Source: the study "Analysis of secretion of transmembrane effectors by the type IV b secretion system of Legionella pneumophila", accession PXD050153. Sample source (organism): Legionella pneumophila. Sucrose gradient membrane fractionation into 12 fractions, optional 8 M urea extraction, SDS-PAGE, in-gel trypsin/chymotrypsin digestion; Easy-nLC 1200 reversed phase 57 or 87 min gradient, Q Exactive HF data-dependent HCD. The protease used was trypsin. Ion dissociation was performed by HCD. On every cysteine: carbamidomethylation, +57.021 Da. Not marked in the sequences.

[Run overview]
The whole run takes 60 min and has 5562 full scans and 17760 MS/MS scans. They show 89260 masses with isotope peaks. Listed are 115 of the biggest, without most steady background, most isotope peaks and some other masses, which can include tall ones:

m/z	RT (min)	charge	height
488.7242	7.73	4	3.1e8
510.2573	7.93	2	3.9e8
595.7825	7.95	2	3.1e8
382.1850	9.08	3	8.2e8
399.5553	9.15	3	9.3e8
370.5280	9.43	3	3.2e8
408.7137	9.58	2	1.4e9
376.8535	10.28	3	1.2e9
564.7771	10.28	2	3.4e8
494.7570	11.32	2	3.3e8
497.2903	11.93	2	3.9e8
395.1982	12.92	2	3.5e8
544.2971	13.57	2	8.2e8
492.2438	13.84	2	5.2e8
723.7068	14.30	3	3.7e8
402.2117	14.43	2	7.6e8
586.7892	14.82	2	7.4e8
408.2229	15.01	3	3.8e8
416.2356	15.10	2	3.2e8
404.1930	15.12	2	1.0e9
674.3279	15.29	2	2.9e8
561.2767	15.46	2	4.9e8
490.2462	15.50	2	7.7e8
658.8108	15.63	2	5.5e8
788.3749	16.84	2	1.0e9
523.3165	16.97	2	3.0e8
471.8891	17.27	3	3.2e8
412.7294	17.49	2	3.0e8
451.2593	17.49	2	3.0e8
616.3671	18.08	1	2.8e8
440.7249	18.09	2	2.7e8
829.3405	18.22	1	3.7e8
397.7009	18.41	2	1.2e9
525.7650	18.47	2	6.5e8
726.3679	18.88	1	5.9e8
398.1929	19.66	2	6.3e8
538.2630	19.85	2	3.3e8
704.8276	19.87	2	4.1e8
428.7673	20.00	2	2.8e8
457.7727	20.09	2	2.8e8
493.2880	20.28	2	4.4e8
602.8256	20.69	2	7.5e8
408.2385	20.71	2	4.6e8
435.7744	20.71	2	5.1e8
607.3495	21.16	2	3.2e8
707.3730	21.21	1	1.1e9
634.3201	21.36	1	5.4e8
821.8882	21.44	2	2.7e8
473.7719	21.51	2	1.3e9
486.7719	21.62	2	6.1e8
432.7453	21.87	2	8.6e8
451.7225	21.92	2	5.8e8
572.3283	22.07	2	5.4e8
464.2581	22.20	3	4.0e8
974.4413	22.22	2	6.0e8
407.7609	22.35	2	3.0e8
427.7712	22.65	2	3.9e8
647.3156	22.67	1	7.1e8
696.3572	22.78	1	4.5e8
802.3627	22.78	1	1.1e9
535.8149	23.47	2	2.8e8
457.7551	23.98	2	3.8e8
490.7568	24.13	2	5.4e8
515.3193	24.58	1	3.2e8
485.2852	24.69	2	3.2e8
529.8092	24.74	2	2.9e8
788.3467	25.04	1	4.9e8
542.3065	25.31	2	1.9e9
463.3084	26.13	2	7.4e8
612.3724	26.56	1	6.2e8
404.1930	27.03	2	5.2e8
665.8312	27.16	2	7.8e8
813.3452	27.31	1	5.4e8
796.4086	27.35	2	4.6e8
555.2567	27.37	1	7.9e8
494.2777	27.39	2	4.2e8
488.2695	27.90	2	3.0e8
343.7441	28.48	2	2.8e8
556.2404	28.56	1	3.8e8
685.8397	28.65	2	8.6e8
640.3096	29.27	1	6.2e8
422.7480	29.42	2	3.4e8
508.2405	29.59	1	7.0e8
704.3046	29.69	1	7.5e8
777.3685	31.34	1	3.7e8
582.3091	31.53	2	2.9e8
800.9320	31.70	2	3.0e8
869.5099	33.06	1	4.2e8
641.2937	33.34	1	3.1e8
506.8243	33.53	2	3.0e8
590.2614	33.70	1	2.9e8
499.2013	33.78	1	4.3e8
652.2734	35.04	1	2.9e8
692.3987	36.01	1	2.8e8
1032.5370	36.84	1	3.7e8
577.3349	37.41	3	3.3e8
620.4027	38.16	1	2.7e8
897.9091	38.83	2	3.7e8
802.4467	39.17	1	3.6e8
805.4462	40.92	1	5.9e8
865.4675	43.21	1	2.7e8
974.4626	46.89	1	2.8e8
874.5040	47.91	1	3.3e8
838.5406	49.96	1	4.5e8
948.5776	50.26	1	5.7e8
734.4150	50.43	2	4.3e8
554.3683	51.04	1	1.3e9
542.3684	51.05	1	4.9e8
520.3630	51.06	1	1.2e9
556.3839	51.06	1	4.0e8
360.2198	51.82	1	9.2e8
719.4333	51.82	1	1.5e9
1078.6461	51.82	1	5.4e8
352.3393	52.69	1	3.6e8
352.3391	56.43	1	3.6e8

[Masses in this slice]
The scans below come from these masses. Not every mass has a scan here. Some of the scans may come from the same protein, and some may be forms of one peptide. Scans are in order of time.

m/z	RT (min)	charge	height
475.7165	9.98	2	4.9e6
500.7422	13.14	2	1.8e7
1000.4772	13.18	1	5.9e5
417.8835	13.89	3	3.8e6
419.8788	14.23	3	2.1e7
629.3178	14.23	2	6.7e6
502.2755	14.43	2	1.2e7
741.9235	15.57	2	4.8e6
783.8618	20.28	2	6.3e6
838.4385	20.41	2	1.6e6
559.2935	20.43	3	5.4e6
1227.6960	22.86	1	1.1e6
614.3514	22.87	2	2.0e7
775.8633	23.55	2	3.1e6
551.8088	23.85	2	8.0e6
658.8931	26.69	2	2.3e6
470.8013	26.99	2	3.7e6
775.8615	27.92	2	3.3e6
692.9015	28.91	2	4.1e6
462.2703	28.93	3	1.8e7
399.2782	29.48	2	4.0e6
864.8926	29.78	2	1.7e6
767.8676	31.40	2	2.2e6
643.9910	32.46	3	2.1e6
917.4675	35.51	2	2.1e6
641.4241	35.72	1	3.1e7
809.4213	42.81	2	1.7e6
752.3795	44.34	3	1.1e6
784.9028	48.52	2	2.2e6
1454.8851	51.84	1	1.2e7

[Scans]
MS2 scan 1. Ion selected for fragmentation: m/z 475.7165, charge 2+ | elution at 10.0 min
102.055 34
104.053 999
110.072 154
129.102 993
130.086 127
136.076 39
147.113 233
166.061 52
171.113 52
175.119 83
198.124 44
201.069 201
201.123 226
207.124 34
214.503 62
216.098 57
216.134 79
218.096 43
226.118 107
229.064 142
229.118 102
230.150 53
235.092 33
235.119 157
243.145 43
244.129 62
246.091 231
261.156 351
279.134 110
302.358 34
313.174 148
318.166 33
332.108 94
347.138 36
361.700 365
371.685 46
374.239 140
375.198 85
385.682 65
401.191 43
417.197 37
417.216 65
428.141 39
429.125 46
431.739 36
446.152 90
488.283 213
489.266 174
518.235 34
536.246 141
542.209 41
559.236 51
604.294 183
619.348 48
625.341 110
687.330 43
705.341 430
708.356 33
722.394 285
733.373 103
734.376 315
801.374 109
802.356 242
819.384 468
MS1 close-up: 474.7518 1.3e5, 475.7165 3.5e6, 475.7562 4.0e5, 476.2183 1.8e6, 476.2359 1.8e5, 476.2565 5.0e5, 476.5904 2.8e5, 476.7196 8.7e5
Interpreted peaks: 147.113 = y1+ +K, 261.156 = y2+ +N, 374.239 = y3+ +I, 489.266 = y4+ +D, 604.294 = y5+ +D, 705.341 = y6+ +T, 819.384 = y7+ +N, 246.091 = b2+ +MN, 347.138 = b3+ +T, 129.102 = y1-H2O+, 130.086 = y1-NH3+, 243.145 = y2-H2O+, 244.129 = y2-NH3+, 687.330 = y6-H2O+, 801.374 = y7-H2O+, 802.356 = y7-NH3+, 401.191 = y7-H2O++, 229.064 = b2-NH3+, 218.096 = a2+, 216.098 = internal NT, 332.108 = internal TDD, 446.152 = internal NTDD, 104.053 = imm. M
Likeliest peptide: MNTDDINK, probability 99%
Protein: Uncharacterized protein (JBK99_15460, A0A378K2E0)
Likely co-fragmented peptide: VEPHLAER, charge 2, m/z 475.76; its peaks: 175.119 = y1+, 229.118 = b2+, 375.198 = y3+, 488.283 = y4+, 625.341 = y5+, 722.394 = y6+

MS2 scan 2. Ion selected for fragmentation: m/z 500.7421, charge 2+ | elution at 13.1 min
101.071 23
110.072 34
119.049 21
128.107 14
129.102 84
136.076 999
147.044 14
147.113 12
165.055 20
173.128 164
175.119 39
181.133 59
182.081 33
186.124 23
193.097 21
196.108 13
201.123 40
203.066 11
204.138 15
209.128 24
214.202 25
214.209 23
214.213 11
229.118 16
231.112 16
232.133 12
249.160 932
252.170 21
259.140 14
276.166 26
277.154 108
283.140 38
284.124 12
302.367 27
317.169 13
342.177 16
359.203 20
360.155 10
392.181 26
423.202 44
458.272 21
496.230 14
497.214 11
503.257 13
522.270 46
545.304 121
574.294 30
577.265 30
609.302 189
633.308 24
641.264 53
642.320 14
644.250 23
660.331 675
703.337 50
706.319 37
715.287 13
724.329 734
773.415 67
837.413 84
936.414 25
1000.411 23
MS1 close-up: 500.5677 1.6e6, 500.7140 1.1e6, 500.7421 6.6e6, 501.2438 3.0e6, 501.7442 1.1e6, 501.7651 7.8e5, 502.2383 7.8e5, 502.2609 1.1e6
Interpreted peaks: 175.119 = y1+ +R, 276.166 = y2+ +T, 423.202 = y3+ +M[+15.9949], 522.270 = y4+ +V, 609.302 = y5+ +S, 724.329 = y6+ +D, 837.413 = y7+ +I, 277.154 = b2+ +YI, 392.181 = b3+ +D, 359.203 = y3-CH4SO+, 458.272 = y4-CH4SO+, 545.304 = y5-CH4SO+, 660.331 = y6-CH4SO+, 706.319 = y6-H2O+, 773.415 = y7-CH4SO+, 249.160 = a2+, 201.123 = internal ID-CO, 203.066 = internal DS, 229.118 = internal ID, 136.076 = imm. Y
Likeliest peptide: YIDSVM[+15.9949]TR, probability 99%
Protein: Protein translocase subunit SecY (secY, A0A2S6FBB3)

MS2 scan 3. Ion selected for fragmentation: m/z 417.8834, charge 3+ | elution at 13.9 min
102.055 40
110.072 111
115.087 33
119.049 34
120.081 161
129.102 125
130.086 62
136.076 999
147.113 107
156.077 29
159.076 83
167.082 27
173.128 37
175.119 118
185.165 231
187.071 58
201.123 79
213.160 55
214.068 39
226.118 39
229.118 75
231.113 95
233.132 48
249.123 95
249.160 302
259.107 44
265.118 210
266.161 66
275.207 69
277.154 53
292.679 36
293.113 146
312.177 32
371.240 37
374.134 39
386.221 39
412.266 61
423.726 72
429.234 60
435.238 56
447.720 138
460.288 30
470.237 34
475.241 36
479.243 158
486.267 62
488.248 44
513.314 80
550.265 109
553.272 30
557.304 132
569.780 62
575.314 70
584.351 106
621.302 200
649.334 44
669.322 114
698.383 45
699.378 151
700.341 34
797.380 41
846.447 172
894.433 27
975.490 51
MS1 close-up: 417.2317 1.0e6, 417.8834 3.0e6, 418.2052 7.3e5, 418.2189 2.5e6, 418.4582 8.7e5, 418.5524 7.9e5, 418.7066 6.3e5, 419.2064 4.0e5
Interpreted peaks: 147.113 = y1+ +K, 275.207 = y2+ +K, 412.266 = y3+ +H, 513.314 = y4+ +T, 584.351 = y5+ +A, 292.679 = y5++, 699.378 = y6+ +D, 846.447 = y7+ +F, 423.726 = y7++, 975.490 = y8+ +E, 488.248 = y8++, 569.780 = y9++ +Y, 277.154 = b2+ +LY, 129.102 = y1-H2O+, 130.086 = y1-NH3+, 479.243 = y8-H2O++, 249.160 = a2+, 159.076 = internal DA-CO, 187.071 = internal DA, 265.118 = internal YE-CO, 266.161 = internal HK, 293.113 = internal YE, 102.055 = imm. E, 110.072 = imm. H, 120.081 = imm. F, 136.076 = imm. Y
Likeliest peptide: LYEFDATHKK, probability 99%
Protein: Uncharacterized protein (JBK99_15460, A0A378K2E0)

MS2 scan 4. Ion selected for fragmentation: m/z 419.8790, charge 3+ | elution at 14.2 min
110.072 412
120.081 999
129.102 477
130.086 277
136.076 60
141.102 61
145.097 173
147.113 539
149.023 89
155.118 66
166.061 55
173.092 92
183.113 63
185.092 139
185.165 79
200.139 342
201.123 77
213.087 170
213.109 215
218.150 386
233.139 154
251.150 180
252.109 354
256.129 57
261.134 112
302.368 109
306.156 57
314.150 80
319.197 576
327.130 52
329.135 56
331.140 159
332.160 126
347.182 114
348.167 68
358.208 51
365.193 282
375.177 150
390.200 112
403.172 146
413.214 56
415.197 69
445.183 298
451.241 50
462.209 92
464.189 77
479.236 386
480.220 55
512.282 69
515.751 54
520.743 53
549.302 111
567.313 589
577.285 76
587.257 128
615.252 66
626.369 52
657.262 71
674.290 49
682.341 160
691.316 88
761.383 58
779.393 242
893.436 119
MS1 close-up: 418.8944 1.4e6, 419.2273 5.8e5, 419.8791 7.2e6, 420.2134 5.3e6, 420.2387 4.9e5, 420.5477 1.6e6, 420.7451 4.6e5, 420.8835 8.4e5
Interpreted peaks: 147.113 = y1+ +K, 218.150 = y2+ +A, 319.197 = y3+ +T, 567.313 = y5+ +FT, 682.341 = y6+ +D, 779.393 = y7+ +P, 390.200 = y7++, 893.436 = y8+ +N, 515.751 = y9++ +H, 365.193 = b3+ +NLH, 479.236 = b4+ +N, 691.316 = b6+ +PD, 520.743 = b9++ +FTT, 129.102 = y1-H2O+, 130.086 = y1-NH3+, 201.123 = y2-NH3+, 549.302 = y5-H2O+, 761.383 = y7-H2O+, 347.182 = b3-H2O+, 348.167 = b3-NH3+, 462.209 = b4-NH3+, 674.290 = b6-NH3+, 200.139 = a2+, 451.241 = a4+, 145.097 = internal TA-CO, 173.092 = internal TA, 185.092 = internal PD-CO, 213.087 = internal PD, 251.150 = internal LH, 252.109 = internal HN, 327.130 = internal NPD, 464.189 = internal HNPD, 110.072 = imm. H, 120.081 = imm. F
Likeliest peptide: NLHNPDFTTAK, probability 99%
Protein: Flagellar P-ring protein (flgI, Q5ZW64)

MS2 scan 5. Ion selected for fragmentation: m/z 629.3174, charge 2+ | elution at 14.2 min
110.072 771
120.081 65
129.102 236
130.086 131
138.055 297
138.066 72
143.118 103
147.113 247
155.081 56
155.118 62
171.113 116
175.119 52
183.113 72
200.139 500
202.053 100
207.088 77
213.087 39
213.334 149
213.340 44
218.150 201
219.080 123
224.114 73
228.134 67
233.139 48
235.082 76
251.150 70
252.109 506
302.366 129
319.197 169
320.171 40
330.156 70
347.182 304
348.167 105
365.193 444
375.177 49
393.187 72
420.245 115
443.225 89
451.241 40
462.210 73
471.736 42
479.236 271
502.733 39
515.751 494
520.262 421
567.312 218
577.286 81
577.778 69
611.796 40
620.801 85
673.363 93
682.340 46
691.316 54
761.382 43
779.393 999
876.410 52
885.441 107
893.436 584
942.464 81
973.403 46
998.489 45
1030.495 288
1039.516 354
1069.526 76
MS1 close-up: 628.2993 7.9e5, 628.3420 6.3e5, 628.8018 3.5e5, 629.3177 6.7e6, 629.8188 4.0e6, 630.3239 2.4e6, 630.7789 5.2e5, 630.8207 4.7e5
Same neutral mass as scan 4, in a different charge state and at about the same time. Recurring here: that scan's y1+, y2+, y3+, y5+, y6+, y7+, y8+ and y9++.
Interpreted peaks: 147.113 = y1+ +K, 218.150 = y2+ +A, 319.197 = y3+ +T, 420.245 = y4+ +T, 567.312 = y5+ +F, 682.340 = y6+ +D, 779.393 = y7+ +P, 893.436 = y8+ +N, 1030.495 = y9+ +H, 515.751 = y9++, 228.134 = b2+ +NL, 365.193 = b3+ +H, 479.236 = b4+ +N, 691.316 = b6+ +PD, 129.102 = y1-H2O+, 130.086 = y1-NH3+, 761.382 = y7-H2O+, 876.410 = y8-NH3+, 347.182 = b3-H2O+, 348.167 = b3-NH3+, 462.210 = b4-NH3+, 200.139 = a2+, 451.241 = a4+, 620.801 = p-NH3++, 213.087 = internal PD, 224.114 = internal HN-CO, 251.150 = internal LH, 252.109 = internal HN, 110.072 = imm. H, 120.081 = imm. F
Likeliest peptide: NLHNPDFTTAK, probability 99%
Protein: Flagellar P-ring protein (flgI, Q5ZW64)

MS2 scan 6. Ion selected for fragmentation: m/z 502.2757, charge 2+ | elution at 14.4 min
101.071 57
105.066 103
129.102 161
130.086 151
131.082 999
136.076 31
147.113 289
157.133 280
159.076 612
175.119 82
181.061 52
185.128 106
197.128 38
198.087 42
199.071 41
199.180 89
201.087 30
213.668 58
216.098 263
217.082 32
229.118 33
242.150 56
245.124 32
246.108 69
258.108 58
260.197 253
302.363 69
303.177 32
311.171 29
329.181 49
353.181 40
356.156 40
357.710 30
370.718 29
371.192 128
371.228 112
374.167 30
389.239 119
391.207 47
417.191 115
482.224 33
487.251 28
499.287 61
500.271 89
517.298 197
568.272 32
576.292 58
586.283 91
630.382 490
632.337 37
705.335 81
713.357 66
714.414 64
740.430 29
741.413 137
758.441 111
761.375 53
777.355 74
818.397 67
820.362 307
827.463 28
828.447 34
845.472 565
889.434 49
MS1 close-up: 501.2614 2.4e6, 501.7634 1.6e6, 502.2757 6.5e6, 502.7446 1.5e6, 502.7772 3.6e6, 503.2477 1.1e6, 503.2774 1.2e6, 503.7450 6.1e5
Interpreted peaks: 147.113 = y1+ +K, 260.197 = y2+ +I, 389.239 = y3+ +E, 517.298 = y4+ +Q, 630.382 = y5+ +L, 758.441 = y6+ +Q, 845.472 = y7+ +S, 159.076 = b2+ +SA, 246.108 = b3+ +S, 374.167 = b4+ +Q, 487.251 = b5+ +L, 129.102 = y1-H2O+, 130.086 = y1-NH3+, 371.228 = y3-H2O+, 499.287 = y4-H2O+, 500.271 = y4-NH3+, 740.430 = y6-H2O+, 741.413 = y6-NH3+, 370.718 = y6-H2O++, 827.463 = y7-H2O+, 828.447 = y7-NH3+, 356.156 = b4-H2O+, 131.082 = a2+, 198.087 = internal SQ-H2O, 216.098 = internal SQ, 242.150 = internal QL, 258.108 = internal QE, 311.171 = internal SQL-H2O, 329.181 = internal SQL, 353.181 = internal LQE-H2O, 371.192 = internal LQE, 101.071 = imm. Q
Likeliest peptide: SASQLQEIK, probability 99%
Protein: Uncharacterized protein (JBK99_15460, A0A378K2E0)

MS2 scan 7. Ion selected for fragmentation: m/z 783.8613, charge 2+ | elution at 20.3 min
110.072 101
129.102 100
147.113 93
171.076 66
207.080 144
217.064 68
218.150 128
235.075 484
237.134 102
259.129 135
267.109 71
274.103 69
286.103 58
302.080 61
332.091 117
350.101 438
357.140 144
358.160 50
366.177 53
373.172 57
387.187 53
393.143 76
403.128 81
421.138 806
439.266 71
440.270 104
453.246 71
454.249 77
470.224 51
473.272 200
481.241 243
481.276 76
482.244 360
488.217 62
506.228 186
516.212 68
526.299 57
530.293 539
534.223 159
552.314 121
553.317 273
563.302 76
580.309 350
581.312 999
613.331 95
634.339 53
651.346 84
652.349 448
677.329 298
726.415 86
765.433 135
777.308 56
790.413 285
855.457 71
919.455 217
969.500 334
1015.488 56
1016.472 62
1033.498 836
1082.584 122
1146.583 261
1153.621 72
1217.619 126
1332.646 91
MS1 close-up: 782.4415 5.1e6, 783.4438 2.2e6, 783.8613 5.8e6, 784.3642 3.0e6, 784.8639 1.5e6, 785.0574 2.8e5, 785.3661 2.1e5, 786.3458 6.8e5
Interpreted peaks: 147.113 = y1+ +K, 218.150 = y2+ +A, 473.272 = y5+ +PGT, 530.293 = y6+ +G, 677.329 = y7+ +M[+15.9949], 790.413 = y8+ +L, 919.455 = y9+ +E, 1033.498 = y10+ +N, 1146.583 = y11+ +I, 1217.619 = y12+ +A, 1332.646 = y13+ +D, 235.075 = b2+ +M[+15.9949]S, 350.101 = b3+ +D, 421.138 = b4+ +A, 534.223 = b5+ +I, 777.308 = b7+ +NE, 129.102 = y1-H2O+, 613.331 = y7-CH4SO+, 726.415 = y8-CH4SO+, 855.457 = y9-CH4SO+, 969.500 = y10-CH4SO+, 1015.488 = y10-H2O+, 1016.472 = y10-NH3+, 1082.584 = y11-CH4SO+, 1153.621 = y12-CH4SO+, 171.076 = b2-CH4SO+, 217.064 = b2-H2O+, 286.103 = b3-CH4SO+, 332.091 = b3-H2O+, 357.140 = b4-CH4SO+, 403.128 = b4-H2O+, 470.224 = b5-CH4SO+, 516.212 = b5-H2O+, 207.080 = a2+, 393.143 = a4+, 506.228 = a5+, 274.103 = internal SDA, 387.187 = internal SDAI
Likeliest peptide: M[+15.9949]SDAINELM[+15.9949]GPGTAK, probability 99%
Protein: Flagellar P-ring protein (flgI, Q5ZW64)

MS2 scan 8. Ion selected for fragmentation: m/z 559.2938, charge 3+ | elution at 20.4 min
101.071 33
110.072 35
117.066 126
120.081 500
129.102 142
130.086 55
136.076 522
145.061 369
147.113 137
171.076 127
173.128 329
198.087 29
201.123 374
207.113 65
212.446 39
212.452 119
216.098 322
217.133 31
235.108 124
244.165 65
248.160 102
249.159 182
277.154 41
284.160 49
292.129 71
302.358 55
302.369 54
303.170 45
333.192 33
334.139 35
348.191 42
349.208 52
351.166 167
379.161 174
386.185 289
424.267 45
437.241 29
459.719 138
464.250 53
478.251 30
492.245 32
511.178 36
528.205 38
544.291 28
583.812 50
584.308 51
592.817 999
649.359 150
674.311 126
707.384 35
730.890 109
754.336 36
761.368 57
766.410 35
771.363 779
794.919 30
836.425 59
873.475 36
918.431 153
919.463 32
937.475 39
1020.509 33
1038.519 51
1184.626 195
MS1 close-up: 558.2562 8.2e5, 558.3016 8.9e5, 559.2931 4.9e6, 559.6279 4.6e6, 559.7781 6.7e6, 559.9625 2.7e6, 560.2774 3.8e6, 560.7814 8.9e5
Interpreted peaks: 147.113 = y1+ +K, 248.160 = y2+ +T, 349.208 = y3+ +T, 478.251 = y4+ +Q[+0.9840], 761.368 = y7+ +PGE, 544.291 = y10++ +GIR, 1184.626 = y11+ +P, 592.817 = y11++, 649.359 = y12++ +I, 730.890 = y13++ +Y, 766.410 = y14++ +A, 794.919 = y15++ +G, 145.061 = b2+ +SG, 216.098 = b3+ +A, 379.161 = b4+ +Y, 492.245 = b5+ +I, 129.102 = y1-H2O+, 130.086 = y1-NH3+, 583.812 = y11-H2O++, 584.308 = y11-NH3++, 198.087 = b3-H2O+, 117.066 = a2+, 351.166 = a4+, 464.250 = a5+, 207.113 = internal AY-CO, 235.108 = internal AY, 249.159 = internal YI-CO, 277.154 = internal YI, 292.129 = internal GAY, 348.191 = internal AYI, 424.267 = internal PGIR, 136.076 = imm. Y
Likeliest peptide: SGAYIPGIRPGEQ[+0.9840]TTK, probability 99%
Protein: Protein translocase subunit SecY (secY, A0A2S6FBB3)

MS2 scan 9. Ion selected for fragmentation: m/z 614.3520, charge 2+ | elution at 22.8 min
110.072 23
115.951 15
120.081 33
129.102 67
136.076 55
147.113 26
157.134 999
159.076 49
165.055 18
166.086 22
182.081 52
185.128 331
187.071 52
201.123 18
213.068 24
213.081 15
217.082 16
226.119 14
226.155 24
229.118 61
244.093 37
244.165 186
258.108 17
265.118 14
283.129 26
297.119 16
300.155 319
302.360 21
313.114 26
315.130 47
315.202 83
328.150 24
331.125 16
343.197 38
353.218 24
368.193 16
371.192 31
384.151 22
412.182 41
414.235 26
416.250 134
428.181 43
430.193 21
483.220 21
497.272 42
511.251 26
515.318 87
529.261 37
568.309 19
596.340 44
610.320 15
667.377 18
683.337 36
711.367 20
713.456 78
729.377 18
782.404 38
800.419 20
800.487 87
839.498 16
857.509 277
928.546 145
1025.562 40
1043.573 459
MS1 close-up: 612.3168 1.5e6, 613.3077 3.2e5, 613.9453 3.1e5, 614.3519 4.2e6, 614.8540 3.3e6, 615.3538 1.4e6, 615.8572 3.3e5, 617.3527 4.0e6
Interpreted peaks: 147.113 = y1+ +K, 244.165 = y2+ +P, 315.202 = y3+ +A, 416.250 = y4+ +T, 515.318 = y5+ +V, 713.456 = y7+ +VV, 800.487 = y8+ +S, 857.509 = y9+ +G, 928.546 = y10+ +A, 1043.573 = y11+ +D, 185.128 = b2+ +AI, 300.155 = b3+ +D, 371.192 = b4+ +A, 129.102 = y1-H2O+, 226.155 = y2-H2O+, 839.498 = y9-H2O+, 1025.562 = y11-H2O+, 157.134 = a2+, 343.197 = a4+, 159.076 = internal DA-CO, 187.071 = internal DA, 201.123 = internal VT, 229.118 = internal ID, 244.093 = internal DAG, 331.125 = internal DAGS
Likeliest peptide: AIDAGSVVVTAPK, probability 99%
Protein: Flagellar P-ring protein (flgI, Q5ZW64)

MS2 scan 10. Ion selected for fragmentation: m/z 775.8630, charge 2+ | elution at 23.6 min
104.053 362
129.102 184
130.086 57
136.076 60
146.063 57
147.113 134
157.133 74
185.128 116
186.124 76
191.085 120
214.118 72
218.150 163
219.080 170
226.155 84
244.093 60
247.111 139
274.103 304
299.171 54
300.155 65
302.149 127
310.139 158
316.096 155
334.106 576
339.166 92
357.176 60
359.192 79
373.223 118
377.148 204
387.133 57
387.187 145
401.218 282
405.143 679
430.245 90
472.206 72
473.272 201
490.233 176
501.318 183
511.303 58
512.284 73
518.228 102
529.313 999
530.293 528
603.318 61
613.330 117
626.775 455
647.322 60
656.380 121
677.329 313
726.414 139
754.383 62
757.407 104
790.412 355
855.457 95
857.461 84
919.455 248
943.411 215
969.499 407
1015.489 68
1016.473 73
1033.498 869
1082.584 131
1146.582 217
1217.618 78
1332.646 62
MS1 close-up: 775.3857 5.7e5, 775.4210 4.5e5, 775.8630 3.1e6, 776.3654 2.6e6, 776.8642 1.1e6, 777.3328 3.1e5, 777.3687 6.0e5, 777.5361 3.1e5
Against scan 7, this peptide measures about 16.00 Da lighter. Shared peaks include that scan's y6+, y7+, y8+, y9+, y10+, y11+, y12+ and y13+. Moved by the same mass: scan 7's b2+ to 219.080, b3+ to 334.106, b4+ to 405.143, b5+ to 518.228.
Interpreted peaks: 147.113 = y1+ +K, 218.150 = y2+ +A, 473.272 = y5+ +PGT, 530.293 = y6+ +G, 677.329 = y7+ +M[+15.9949], 339.166 = y7++, 790.412 = y8+ +L, 919.455 = y9+ +E, 1033.498 = y10+ +N, 1146.582 = y11+ +I, 1217.618 = y12+ +A, 1332.646 = y13+ +D, 219.080 = b2+ +MS, 334.106 = b3+ +D, 405.143 = b4+ +A, 518.228 = b5+ +I, 129.102 = y1-H2O+, 130.086 = y1-NH3+, 359.192 = y4-NH3+, 512.284 = y6-H2O+, 613.330 = y7-CH4SO+, 726.414 = y8-CH4SO+, 855.457 = y9-CH4SO+, 969.499 = y10-CH4SO+, 1015.489 = y10-H2O+, 1016.473 = y10-NH3+, 1082.584 = y11-CH4SO+, 316.096 = b3-H2O+, 387.133 = b4-H2O+, 191.085 = a2+, 377.148 = a4+, 490.233 = a5+, 157.133 = internal AI-CO, 185.128 = internal AI, 244.093 = internal NE, 274.103 = internal SDA, 299.171 = internal AIN, 300.155 = internal DAI, 357.176 = internal INE, 387.187 = internal SDAI, 104.053 = imm. M
Likeliest peptide: MSDAINELM[+15.9949]GPGTAK, probability 99%
Protein: Flagellar P-ring protein (flgI, Q5ZW64)

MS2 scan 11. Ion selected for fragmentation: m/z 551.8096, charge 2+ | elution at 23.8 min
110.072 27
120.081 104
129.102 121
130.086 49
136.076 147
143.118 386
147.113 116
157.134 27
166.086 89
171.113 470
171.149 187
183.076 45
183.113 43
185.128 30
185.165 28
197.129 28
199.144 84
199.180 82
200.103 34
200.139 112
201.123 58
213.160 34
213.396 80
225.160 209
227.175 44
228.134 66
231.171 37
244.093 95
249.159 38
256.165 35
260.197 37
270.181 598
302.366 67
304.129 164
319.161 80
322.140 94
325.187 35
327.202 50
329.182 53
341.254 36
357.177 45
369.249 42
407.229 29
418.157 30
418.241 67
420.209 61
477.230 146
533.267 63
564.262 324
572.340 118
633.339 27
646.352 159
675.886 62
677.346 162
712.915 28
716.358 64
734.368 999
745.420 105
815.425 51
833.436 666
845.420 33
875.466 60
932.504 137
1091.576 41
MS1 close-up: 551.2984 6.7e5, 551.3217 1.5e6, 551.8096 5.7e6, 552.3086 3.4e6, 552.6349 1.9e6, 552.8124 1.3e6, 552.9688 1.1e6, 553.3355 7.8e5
Interpreted peaks: 147.113 = y1+ +K, 319.161 = y3+ +GD, 420.209 = y4+ +T, 477.230 = y5+ +G, 564.262 = y6+ +S, 677.346 = y7+ +L, 734.368 = y8+ +G, 833.436 = y9+ +V, 932.504 = y10+ +V, 171.113 = b2+ +GL, 270.181 = b3+ +V, 369.249 = b4+ +V, 129.102 = y1-H2O+, 130.086 = y1-NH3+, 716.358 = y8-H2O+, 815.425 = y9-H2O+, 143.118 = a2+, 341.254 = a4+, 171.149 = internal VV-CO, 183.113 = internal LS-H2O, 185.165 = internal LV-CO, 199.144 = internal VV, 201.123 = internal LS, 213.160 = internal LV, 256.165 = internal VVG
Likeliest peptide: GLVVGLSGTGDK, probability 99%
Protein: Flagellar P-ring protein (flgI, Q5ZW64)

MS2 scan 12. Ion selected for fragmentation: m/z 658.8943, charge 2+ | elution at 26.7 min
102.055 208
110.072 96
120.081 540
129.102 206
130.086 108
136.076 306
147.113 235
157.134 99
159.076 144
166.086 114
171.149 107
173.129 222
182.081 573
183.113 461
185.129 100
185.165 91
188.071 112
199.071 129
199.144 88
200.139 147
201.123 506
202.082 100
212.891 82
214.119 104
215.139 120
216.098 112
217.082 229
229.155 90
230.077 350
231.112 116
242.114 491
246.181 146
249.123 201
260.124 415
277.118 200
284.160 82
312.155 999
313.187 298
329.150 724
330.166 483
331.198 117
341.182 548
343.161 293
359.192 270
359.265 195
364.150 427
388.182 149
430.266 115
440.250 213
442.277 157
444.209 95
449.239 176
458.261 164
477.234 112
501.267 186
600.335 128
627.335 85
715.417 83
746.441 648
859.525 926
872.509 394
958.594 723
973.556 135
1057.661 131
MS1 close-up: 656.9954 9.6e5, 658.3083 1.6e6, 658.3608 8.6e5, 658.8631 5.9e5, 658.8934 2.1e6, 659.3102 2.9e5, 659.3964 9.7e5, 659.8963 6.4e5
Interpreted peaks: 147.113 = y1+ +K, 246.181 = y2+ +V, 359.265 = y3+ +I, 746.441 = y7+, 859.525 = y8+ +I, 430.266 = y8++, 958.594 = y9+ +V, 1057.661 = y10+ +V, 159.076 = b2+ +TG, 260.124 = b3+ +T, 359.192 = b4+ +V, 458.261 = b5+ +V, 129.102 = y1-H2O+, 130.086 = y1-NH3+, 229.155 = y2-NH3+, 242.114 = b3-H2O+, 341.182 = b4-H2O+, 440.250 = b5-H2O+, 331.198 = a4+, 388.182 = internal SSNV
Likeliest peptide: TGTVVISSNVIVK, probability 99%
Protein: Flagellar P-ring protein (flgI, Q5ZW64)

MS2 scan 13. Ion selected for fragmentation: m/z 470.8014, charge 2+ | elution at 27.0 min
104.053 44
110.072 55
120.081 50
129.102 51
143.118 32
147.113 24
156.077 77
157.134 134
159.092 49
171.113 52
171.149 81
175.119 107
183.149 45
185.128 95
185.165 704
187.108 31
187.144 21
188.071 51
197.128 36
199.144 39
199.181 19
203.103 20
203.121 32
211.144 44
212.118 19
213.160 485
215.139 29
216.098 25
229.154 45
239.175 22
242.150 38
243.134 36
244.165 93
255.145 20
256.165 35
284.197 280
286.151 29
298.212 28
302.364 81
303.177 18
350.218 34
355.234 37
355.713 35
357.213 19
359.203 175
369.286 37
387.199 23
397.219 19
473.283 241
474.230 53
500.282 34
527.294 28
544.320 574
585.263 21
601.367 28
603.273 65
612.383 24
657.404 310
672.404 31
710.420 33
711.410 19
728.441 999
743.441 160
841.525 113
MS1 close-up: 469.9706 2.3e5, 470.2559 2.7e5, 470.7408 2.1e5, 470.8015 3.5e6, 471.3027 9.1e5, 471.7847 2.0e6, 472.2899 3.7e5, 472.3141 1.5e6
Interpreted peaks: 175.119 = y1+ +R, 303.177 = y2+ +Q, 473.283 = y4+ +GL, 544.320 = y5+ +A, 657.404 = y6+ +I, 728.441 = y7+ +A, 841.525 = y8+ +L, 213.160 = b2+ +VL, 284.197 = b3+ +A, 286.151 = y2-NH3+, 527.294 = y5-NH3+, 711.410 = y7-NH3+, 185.165 = a2+, 143.118 = internal GL-CO, 157.134 = internal LA-CO, 171.113 = internal GL, 185.128 = internal LA, 242.150 = internal LQ, 256.165 = internal AIA, 298.212 = internal LAI, 355.234 = internal IAGL
Likeliest peptide: VLAIAGLQR, probability 99%
Protein: Putative phosphoenolpyruvate synthase regulatory protein (lpg1528, Q5ZVB2) (or a close relative)

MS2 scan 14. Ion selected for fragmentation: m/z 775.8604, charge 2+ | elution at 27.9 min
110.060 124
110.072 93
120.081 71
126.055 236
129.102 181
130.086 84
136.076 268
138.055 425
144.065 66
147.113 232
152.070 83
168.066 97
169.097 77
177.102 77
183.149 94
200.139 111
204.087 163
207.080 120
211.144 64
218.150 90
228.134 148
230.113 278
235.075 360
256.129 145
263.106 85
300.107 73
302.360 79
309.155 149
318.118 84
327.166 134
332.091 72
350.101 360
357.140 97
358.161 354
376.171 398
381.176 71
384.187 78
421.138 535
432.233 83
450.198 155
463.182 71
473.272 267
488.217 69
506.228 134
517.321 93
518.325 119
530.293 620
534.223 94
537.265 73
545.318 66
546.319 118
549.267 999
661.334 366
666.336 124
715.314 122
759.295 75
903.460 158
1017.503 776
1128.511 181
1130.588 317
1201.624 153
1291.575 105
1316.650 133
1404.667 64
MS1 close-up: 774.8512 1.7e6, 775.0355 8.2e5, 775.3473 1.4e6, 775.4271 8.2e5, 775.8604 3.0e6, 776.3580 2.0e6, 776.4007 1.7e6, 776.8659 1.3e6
The same precursor as scan 10, but 4 min later. A modification may sit on another residue here, which would move the fragments between the two sites. The peaks in common include that scan's y1+, y2+, y5+ and y6+.
Interpreted peaks: 147.113 = y1+ +K, 218.150 = y2+ +A, 473.272 = y5+ +PGT, 530.293 = y6+ +G, 661.334 = y7+ +M, 903.460 = y9+ +EL, 1017.503 = y10+ +N, 1130.588 = y11+ +I, 1201.624 = y12+ +A, 1316.650 = y13+ +D, 235.075 = b2+ +M[+15.9949]S, 350.101 = b3+ +D, 421.138 = b4+ +A, 534.223 = b5+ +I, 129.102 = y1-H2O+, 130.086 = y1-NH3+, 200.139 = y2-H2O+, 332.091 = b3-H2O+, 357.140 = b4-CH4SO+, 759.295 = b7-H2O+, 207.080 = a2+, 506.228 = a5+, 228.134 = internal IN, 230.113 = internal GTA, 256.129 = internal PGT, 327.166 = internal PGTA, 488.217 = internal NELM
Likeliest peptide: M[+15.9949]SDAINELMGPGTAK, probability 99%
Protein: Flagellar P-ring protein (flgI, Q5ZW64)

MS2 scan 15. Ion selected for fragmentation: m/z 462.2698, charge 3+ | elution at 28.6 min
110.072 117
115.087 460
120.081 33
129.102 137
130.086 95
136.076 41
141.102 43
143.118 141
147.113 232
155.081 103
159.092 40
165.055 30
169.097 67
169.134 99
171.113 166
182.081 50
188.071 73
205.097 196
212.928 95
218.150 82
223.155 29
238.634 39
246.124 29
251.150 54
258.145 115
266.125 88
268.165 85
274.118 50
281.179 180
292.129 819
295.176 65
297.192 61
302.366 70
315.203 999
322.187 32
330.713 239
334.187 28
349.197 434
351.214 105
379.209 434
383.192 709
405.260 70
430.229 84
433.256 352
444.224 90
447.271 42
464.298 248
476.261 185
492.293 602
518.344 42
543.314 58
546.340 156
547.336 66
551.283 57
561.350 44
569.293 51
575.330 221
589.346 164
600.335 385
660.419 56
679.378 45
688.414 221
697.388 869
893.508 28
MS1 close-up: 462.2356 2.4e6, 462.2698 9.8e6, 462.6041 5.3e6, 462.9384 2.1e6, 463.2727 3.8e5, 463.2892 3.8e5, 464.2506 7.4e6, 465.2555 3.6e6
Interpreted peaks: 147.113 = y1+ +K, 218.150 = y2+ +A, 315.203 = y3+ +P, 430.229 = y4+ +D, 543.314 = y5+ +L, 600.335 = y6+ +G, 697.388 = y7+ +P, 349.197 = y7++, 893.508 = y9+ +PV, 171.113 = b2+ +LG, 379.209 = b4+ +AH, 492.293 = b5+ +I, 589.346 = b6+ +P, 295.176 = b6++, 688.414 = b7+ +V, 129.102 = y1-H2O+, 130.086 = y1-NH3+, 297.192 = y3-H2O+, 679.378 = y7-H2O+, 575.330 = b12-H2O++, 143.118 = a2+, 351.214 = a4+, 464.298 = a5+, 561.350 = a6+, 660.419 = a7+, 141.102 = internal PA-CO, 155.081 = internal PG, 169.097 = internal PA, 223.155 = internal HI-CO, 251.150 = internal HI, 266.125 = internal GAH, 268.165 = internal PGL, 322.187 = internal AHI, 383.192 = internal PGLD, 447.271 = internal HIPV, 551.283 = internal PGLDPA, 110.072 = imm. H
Likeliest peptide: LGAHIPVPGLDPAK, probability 99%
Protein: Protein translocase subunit SecY (secY, A0A2S6FBB3)

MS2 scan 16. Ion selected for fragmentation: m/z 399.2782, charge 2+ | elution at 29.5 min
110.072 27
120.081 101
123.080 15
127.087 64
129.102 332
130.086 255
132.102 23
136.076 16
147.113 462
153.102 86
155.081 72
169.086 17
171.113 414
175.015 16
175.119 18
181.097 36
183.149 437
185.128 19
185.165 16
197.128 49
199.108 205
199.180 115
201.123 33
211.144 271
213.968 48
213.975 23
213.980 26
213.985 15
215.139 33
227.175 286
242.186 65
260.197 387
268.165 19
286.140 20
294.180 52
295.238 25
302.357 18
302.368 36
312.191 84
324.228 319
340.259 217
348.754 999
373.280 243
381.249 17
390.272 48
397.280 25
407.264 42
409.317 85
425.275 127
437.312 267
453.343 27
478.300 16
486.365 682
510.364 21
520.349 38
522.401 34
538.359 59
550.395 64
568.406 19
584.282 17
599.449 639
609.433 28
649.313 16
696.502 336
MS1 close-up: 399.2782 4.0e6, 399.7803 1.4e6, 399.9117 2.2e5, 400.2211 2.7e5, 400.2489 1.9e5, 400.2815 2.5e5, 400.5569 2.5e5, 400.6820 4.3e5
Interpreted peaks: 147.113 = y1+ +K, 260.197 = y2+ +L, 373.280 = y3+ +I, 486.365 = y4+ +L, 599.449 = y5+ +I, 696.502 = y6+ +P, 348.754 = y6++, 199.108 = b2+ +TP, 312.191 = b3+ +I, 425.275 = b4+ +L, 538.359 = b5+ +I, 129.102 = y1-H2O+, 130.086 = y1-NH3+, 242.186 = y2-H2O+, 181.097 = b2-H2O+, 294.180 = b3-H2O+, 407.264 = b4-H2O+, 520.349 = b5-H2O+, 171.113 = a2+, 397.280 = a4+, 510.364 = a5+, 390.272 = p-H2O++, 183.149 = internal PI-CO, 199.180 = internal IL-CO, 211.144 = internal PI, 227.175 = internal IL, 324.228 = internal PIL, 340.259 = internal ILI, 437.312 = internal PILI, 453.343 = internal ILIL, 550.395 = internal PILIL
Likeliest peptide: TPILILK, probability 95%
Protein: DUF490 domain-containing protein (JBJ86_07905, A0AAN5T1K8)

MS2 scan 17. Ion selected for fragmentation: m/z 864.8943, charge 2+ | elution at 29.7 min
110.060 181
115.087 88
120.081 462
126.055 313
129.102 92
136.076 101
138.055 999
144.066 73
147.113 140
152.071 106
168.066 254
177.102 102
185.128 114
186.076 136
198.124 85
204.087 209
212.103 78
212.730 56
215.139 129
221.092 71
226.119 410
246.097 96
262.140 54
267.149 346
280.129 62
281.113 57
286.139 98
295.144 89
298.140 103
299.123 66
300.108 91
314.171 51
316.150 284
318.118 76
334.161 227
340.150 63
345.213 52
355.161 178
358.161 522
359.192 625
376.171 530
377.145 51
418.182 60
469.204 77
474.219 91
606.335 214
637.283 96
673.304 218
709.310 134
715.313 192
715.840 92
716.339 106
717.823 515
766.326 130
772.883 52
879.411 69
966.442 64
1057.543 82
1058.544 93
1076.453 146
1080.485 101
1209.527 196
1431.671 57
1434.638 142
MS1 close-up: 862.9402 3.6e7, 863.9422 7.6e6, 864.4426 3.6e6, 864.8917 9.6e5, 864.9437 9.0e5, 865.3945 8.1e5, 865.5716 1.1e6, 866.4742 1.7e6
Interpreted peaks: no assignments
Likeliest peptide: none found

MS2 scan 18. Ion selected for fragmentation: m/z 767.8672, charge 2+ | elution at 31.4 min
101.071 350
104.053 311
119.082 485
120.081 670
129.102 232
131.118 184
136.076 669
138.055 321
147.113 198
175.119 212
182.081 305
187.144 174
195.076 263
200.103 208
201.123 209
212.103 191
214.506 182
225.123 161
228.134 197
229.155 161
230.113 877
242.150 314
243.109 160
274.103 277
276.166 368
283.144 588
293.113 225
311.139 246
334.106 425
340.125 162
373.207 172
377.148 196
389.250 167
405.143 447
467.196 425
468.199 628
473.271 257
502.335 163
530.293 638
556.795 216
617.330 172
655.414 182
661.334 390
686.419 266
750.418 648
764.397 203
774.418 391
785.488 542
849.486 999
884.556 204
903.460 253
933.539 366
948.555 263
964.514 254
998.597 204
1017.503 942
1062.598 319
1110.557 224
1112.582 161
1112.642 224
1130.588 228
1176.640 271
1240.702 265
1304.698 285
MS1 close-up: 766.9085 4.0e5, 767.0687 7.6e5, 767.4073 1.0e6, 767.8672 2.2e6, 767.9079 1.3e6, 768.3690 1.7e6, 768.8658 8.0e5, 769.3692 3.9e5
Against scan 14, the neutral mass is about 15.99 Da lighter. Recurring here: that scan's y1+, y5+, y6+, y7+, y9+, y10+ and y11+. Shifted by that mass: scan 14's b3+ to 334.106, b4+ to 405.143.
Interpreted peaks: 147.113 = y1+ +K, 473.271 = y5+, 530.293 = y6+ +G, 661.334 = y7+ +M, 774.418 = y8+ +L, 903.460 = y9+ +E, 1017.503 = y10+ +N, 1130.588 = y11+ +I, 334.106 = b3+ +MSD, 405.143 = b4+ +A, 129.102 = y1-H2O+, 201.123 = y2-NH3+, 1112.582 = y11-H2O+, 556.795 = y11-H2O++, 377.148 = a4+, 212.103 = internal GPG, 230.113 = internal GTA, 274.103 = internal SDA, 104.053 = imm. M
Likeliest peptide: MSDAINELMGPGTAK, probability 99%
Protein: Flagellar P-ring protein (flgI, Q5ZW64)

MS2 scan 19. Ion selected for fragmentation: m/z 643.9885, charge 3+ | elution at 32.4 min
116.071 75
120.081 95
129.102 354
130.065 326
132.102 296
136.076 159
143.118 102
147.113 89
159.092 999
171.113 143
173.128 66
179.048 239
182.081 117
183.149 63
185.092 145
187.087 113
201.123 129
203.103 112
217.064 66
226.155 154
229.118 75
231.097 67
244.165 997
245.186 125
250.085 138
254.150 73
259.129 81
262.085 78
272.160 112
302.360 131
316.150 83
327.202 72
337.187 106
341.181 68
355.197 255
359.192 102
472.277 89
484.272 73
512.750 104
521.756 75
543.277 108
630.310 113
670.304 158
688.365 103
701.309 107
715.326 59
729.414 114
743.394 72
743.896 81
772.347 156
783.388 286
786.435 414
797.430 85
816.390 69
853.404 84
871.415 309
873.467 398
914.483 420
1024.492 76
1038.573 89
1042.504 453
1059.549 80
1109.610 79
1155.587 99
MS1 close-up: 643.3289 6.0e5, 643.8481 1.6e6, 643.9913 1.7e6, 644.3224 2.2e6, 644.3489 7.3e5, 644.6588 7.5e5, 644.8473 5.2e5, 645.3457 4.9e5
Interpreted peaks: no assignments
Likeliest peptide: unknown

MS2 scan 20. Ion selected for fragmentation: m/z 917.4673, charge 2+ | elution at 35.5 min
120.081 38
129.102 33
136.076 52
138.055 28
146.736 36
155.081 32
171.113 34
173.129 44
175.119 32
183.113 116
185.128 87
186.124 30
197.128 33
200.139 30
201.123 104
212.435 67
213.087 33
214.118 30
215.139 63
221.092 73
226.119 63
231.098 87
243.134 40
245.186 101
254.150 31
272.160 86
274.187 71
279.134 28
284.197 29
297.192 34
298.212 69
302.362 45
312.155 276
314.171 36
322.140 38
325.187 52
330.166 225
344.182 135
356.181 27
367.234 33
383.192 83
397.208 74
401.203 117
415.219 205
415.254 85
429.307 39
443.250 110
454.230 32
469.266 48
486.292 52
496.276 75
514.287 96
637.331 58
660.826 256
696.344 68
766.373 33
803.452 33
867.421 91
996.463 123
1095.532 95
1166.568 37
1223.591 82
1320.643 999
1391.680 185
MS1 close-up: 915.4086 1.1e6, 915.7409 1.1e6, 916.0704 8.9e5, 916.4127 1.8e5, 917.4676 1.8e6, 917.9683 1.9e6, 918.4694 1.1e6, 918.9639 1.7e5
Interpreted peaks: 175.119 = y1+ +R, 274.187 = y2+ +V, 637.331 = y5+ +FSE, 766.373 = y6+ +E, 867.421 = y7+ +T, 996.463 = y8+ +E, 1095.532 = y9+ +V, 1166.568 = y10+ +A, 1223.591 = y11+ +G, 1320.643 = y12+ +P, 660.826 = y12++, 1391.680 = y13+ +A, 696.344 = y13++, 201.123 = b2+ +VT, 330.166 = b3+ +E, 443.250 = b4+ +I, 514.287 = b5+ +A, 183.113 = b2-H2O+, 312.155 = b3-H2O+, 496.276 = b5-H2O+, 173.129 = a2+, 415.254 = a4+, 486.292 = a5+, 155.081 = internal PG, 171.113 = internal AV, 185.128 = internal IA, 213.087 = internal TE-H2O, 215.139 = internal EI-CO, 226.119 = internal APG, 231.098 = internal TE, 243.134 = internal EI, 314.171 = internal EIA, 325.187 = internal PGAV, 344.182 = internal TEI, 401.203 = internal AVET, 415.219 = internal TEIA, 454.230 = internal PGAVE, 120.081 = imm. F
Likeliest peptide: VTEIAPGAVETEFSEVR, probability 99%
Protein: SDR family NAD(P)-dependent oxidoreductase (JBK99_11760, A0A4T1F7Q0)

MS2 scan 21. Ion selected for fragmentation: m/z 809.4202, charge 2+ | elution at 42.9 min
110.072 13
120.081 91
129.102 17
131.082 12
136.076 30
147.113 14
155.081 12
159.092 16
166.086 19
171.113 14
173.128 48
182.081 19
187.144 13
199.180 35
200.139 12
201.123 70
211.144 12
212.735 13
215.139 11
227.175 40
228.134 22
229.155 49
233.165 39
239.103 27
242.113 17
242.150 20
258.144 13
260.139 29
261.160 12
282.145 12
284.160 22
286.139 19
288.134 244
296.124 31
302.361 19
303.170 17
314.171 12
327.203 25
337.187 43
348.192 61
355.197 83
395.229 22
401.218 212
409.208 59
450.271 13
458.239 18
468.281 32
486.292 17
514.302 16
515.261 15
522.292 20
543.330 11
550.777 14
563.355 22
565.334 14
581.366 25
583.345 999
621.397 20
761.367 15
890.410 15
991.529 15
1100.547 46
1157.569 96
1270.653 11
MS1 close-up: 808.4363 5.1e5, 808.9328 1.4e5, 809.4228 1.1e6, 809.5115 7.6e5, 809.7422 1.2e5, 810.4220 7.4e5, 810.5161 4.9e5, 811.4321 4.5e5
Interpreted peaks: 147.113 = y1+ +K, 761.367 = y6+, 890.410 = y7+ +E, 550.777 = y9++ +PL, 1157.569 = y10+ +G, 1270.653 = y11+ +I, 201.123 = b2+ +SI, 348.192 = b3+ +F, 129.102 = y1-H2O+, 258.144 = y2-H2O+, 173.128 = a2+, 120.081 = imm. F
Likeliest peptide: SIFIGPLENELEEK, probability 95%
Protein: Putative phosphoenolpyruvate synthase regulatory protein (lpg1528, Q5ZVB2) (or a close relative)

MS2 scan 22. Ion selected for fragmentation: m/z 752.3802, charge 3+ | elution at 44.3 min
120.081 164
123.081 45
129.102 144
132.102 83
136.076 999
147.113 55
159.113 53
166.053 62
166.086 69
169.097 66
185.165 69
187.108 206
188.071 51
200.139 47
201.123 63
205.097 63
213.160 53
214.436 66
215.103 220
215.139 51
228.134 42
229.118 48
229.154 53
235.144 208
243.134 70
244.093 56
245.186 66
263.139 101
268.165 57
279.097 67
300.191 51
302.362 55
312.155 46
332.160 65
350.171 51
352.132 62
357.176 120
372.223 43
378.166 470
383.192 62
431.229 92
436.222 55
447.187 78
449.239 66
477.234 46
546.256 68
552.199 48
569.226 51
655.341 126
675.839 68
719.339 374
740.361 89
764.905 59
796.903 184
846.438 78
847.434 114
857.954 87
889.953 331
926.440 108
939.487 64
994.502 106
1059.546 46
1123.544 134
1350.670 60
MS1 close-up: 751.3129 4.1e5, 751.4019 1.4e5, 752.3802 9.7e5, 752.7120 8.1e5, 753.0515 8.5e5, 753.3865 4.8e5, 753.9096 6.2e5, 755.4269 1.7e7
Interpreted peaks: 147.113 = y1+ +K, 436.222 = y4+ +AM[+15.9949]A, 719.339 = y7+ +PGE, 847.434 = y8+ +K, 994.502 = y9+ +F, 1123.544 = y10+ +E, 1350.670 = y12+ +NI, 675.839 = y12++, 740.361 = y13++ +E, 796.903 = y14++ +L, 846.438 = y15++ +V, 889.953 = y16++ +S, 939.487 = y17++ +V, 215.103 = b2+ +VD, 378.166 = b3+ +Y, 477.234 = b4+ +V, 129.102 = y1-H2O+, 200.139 = y2-H2O+, 201.123 = y2-NH3+, 372.223 = y4-CH4SO+, 655.341 = y7-CH4SO+, 1059.546 = y10-CH4SO+, 764.905 = y14-CH4SO++, 857.954 = y16-CH4SO++, 546.256 = b5-H2O+, 187.108 = a2+, 350.171 = a3+, 449.239 = a4+, 185.165 = internal VL-CO, 213.160 = internal VL, 215.139 = internal LE-CO, 228.134 = internal NI, 235.144 = internal YV-CO, 243.134 = internal LE, 244.093 = internal EN, 263.139 = internal YV, 279.097 = internal DY, 300.191 = internal SVL, 357.176 = internal LEN, 120.081 = imm. F, 136.076 = imm. Y
Likeliest peptide: VDYVSVLENIEFKPGEAM[+15.9949]AK, probability 99%
Protein: Flagellar P-ring protein (flgI, Q5ZW64)

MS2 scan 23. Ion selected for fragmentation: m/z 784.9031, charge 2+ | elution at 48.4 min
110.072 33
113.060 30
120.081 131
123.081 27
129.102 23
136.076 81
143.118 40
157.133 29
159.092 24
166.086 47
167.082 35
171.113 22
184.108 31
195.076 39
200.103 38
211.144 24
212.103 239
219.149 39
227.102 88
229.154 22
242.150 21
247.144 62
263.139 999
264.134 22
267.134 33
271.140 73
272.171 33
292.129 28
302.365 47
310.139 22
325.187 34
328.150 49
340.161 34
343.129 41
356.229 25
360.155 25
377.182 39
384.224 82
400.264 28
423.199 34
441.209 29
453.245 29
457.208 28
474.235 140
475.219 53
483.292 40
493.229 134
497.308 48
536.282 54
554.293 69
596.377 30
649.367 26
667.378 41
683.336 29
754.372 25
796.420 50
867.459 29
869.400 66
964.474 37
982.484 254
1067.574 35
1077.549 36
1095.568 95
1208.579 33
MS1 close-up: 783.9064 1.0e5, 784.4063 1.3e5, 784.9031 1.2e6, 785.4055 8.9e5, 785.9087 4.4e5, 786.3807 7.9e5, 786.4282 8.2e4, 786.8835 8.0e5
Interpreted peaks: 166.086 = y1+ +F, 263.139 = y2+ +P, 377.182 = y3+ +N, 474.235 = y4+ +P, 211.144 = b2+ +IP, 325.187 = b3+ +N, 453.245 = b5+ +GA, 554.293 = b6+ +T, 667.378 = b7+ +I, 796.420 = b8+ +E, 867.459 = b9+ +A, 982.484 = b10+ +D, 1095.568 = b11+ +I, 360.155 = y3-NH3+, 457.208 = y4-NH3+, 536.282 = b6-H2O+, 649.367 = b7-H2O+, 964.474 = b10-H2O+, 1077.549 = b11-H2O+, 1067.574 = a11+, 184.108 = internal PN-CO, 212.103 = internal PN, 340.161 = internal PNGA, 441.209 = internal PNGAT, 120.081 = imm. F
Likeliest peptide: IPNGATIEADIPNPF, probability 99%
Protein: Flagellar P-ring protein (flgI, Q5ZW64)

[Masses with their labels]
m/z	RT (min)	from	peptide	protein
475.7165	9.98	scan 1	MNTDDINK	Uncharacterized protein (A0A378K2E0)
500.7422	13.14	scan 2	YIDSVM[+15.9949]TR	secY
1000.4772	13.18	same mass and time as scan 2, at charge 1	YIDSVM[+15.9949]TR	secY
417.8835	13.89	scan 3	LYEFDATHKK	Uncharacterized protein (A0A378K2E0)
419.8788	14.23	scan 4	NLHNPDFTTAK	flgI
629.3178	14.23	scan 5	NLHNPDFTTAK	flgI
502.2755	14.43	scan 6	SASQLQEIK	Uncharacterized protein (A0A378K2E0)
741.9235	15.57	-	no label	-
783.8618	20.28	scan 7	M[+15.9949]SDAINELM[+15.9949]GPGTAK	flgI
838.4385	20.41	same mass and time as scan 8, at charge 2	SGAYIPGIRPGEQ[+0.9840]TTK	secY
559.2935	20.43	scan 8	SGAYIPGIRPGEQ[+0.9840]TTK	secY
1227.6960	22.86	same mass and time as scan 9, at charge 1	AIDAGSVVVTAPK	flgI
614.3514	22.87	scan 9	AIDAGSVVVTAPK	flgI
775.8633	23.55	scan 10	MSDAINELM[+15.9949]GPGTAK	flgI
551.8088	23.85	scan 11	GLVVGLSGTGDK	flgI
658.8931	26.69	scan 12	TGTVVISSNVIVK	flgI
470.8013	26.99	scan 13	VLAIAGLQR	lpg1528 (or a close relative)
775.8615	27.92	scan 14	M[+15.9949]SDAINELMGPGTAK	flgI
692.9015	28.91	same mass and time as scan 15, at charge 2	LGAHIPVPGLDPAK	secY
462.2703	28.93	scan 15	LGAHIPVPGLDPAK	secY
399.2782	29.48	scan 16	TPILILK	DUF490 domain-containing protein (A0AAN5T1K8)
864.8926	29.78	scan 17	no label	-
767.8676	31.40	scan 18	MSDAINELMGPGTAK	flgI
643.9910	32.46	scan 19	no label	-
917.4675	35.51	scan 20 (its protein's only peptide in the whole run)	VTEIAPGAVETEFSEVR	SDR family NAD(P)-dependent oxidoreductase (A0A4T1F7Q0) (rests on one peptide)
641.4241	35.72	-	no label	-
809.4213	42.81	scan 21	SIFIGPLENELEEK	lpg1528 (or a close relative)
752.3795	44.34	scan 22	VDYVSVLENIEFKPGEAM[+15.9949]AK	flgI
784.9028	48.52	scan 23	IPNGATIEADIPNPF	flgI
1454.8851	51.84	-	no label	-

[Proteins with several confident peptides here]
- Scans 1, 3 and 6: 3 peptides of Uncharacterized protein (JBK99_15460, A0A378K2E0). These scans cover residues 1-8 and 18-36 of its 61 residues.
- Scans 2, 8 and 15: 3 peptides of Protein translocase subunit SecY (secY, A0A2S6FBB3). These scans cover residues 36-49 and 346-369 of its 444 residues.
- Scans 4, 5, 7, 9, 10, 11, 12, 14, 18, 22 and 23: 7 peptides of Flagellar P-ring protein (flgI, Q5ZW64). These scans cover residues 43-54, 168-182, 191-201, 203-230, 236-255 and 262-274 of its 367 residues.
- Scans 13 and 21: 2 peptides of Putative phosphoenolpyruvate synthase regulatory protein (lpg1528, Q5ZVB2). These scans cover residues 91-104 and 261-269 of its 271 residues. Each could also come from a close relative.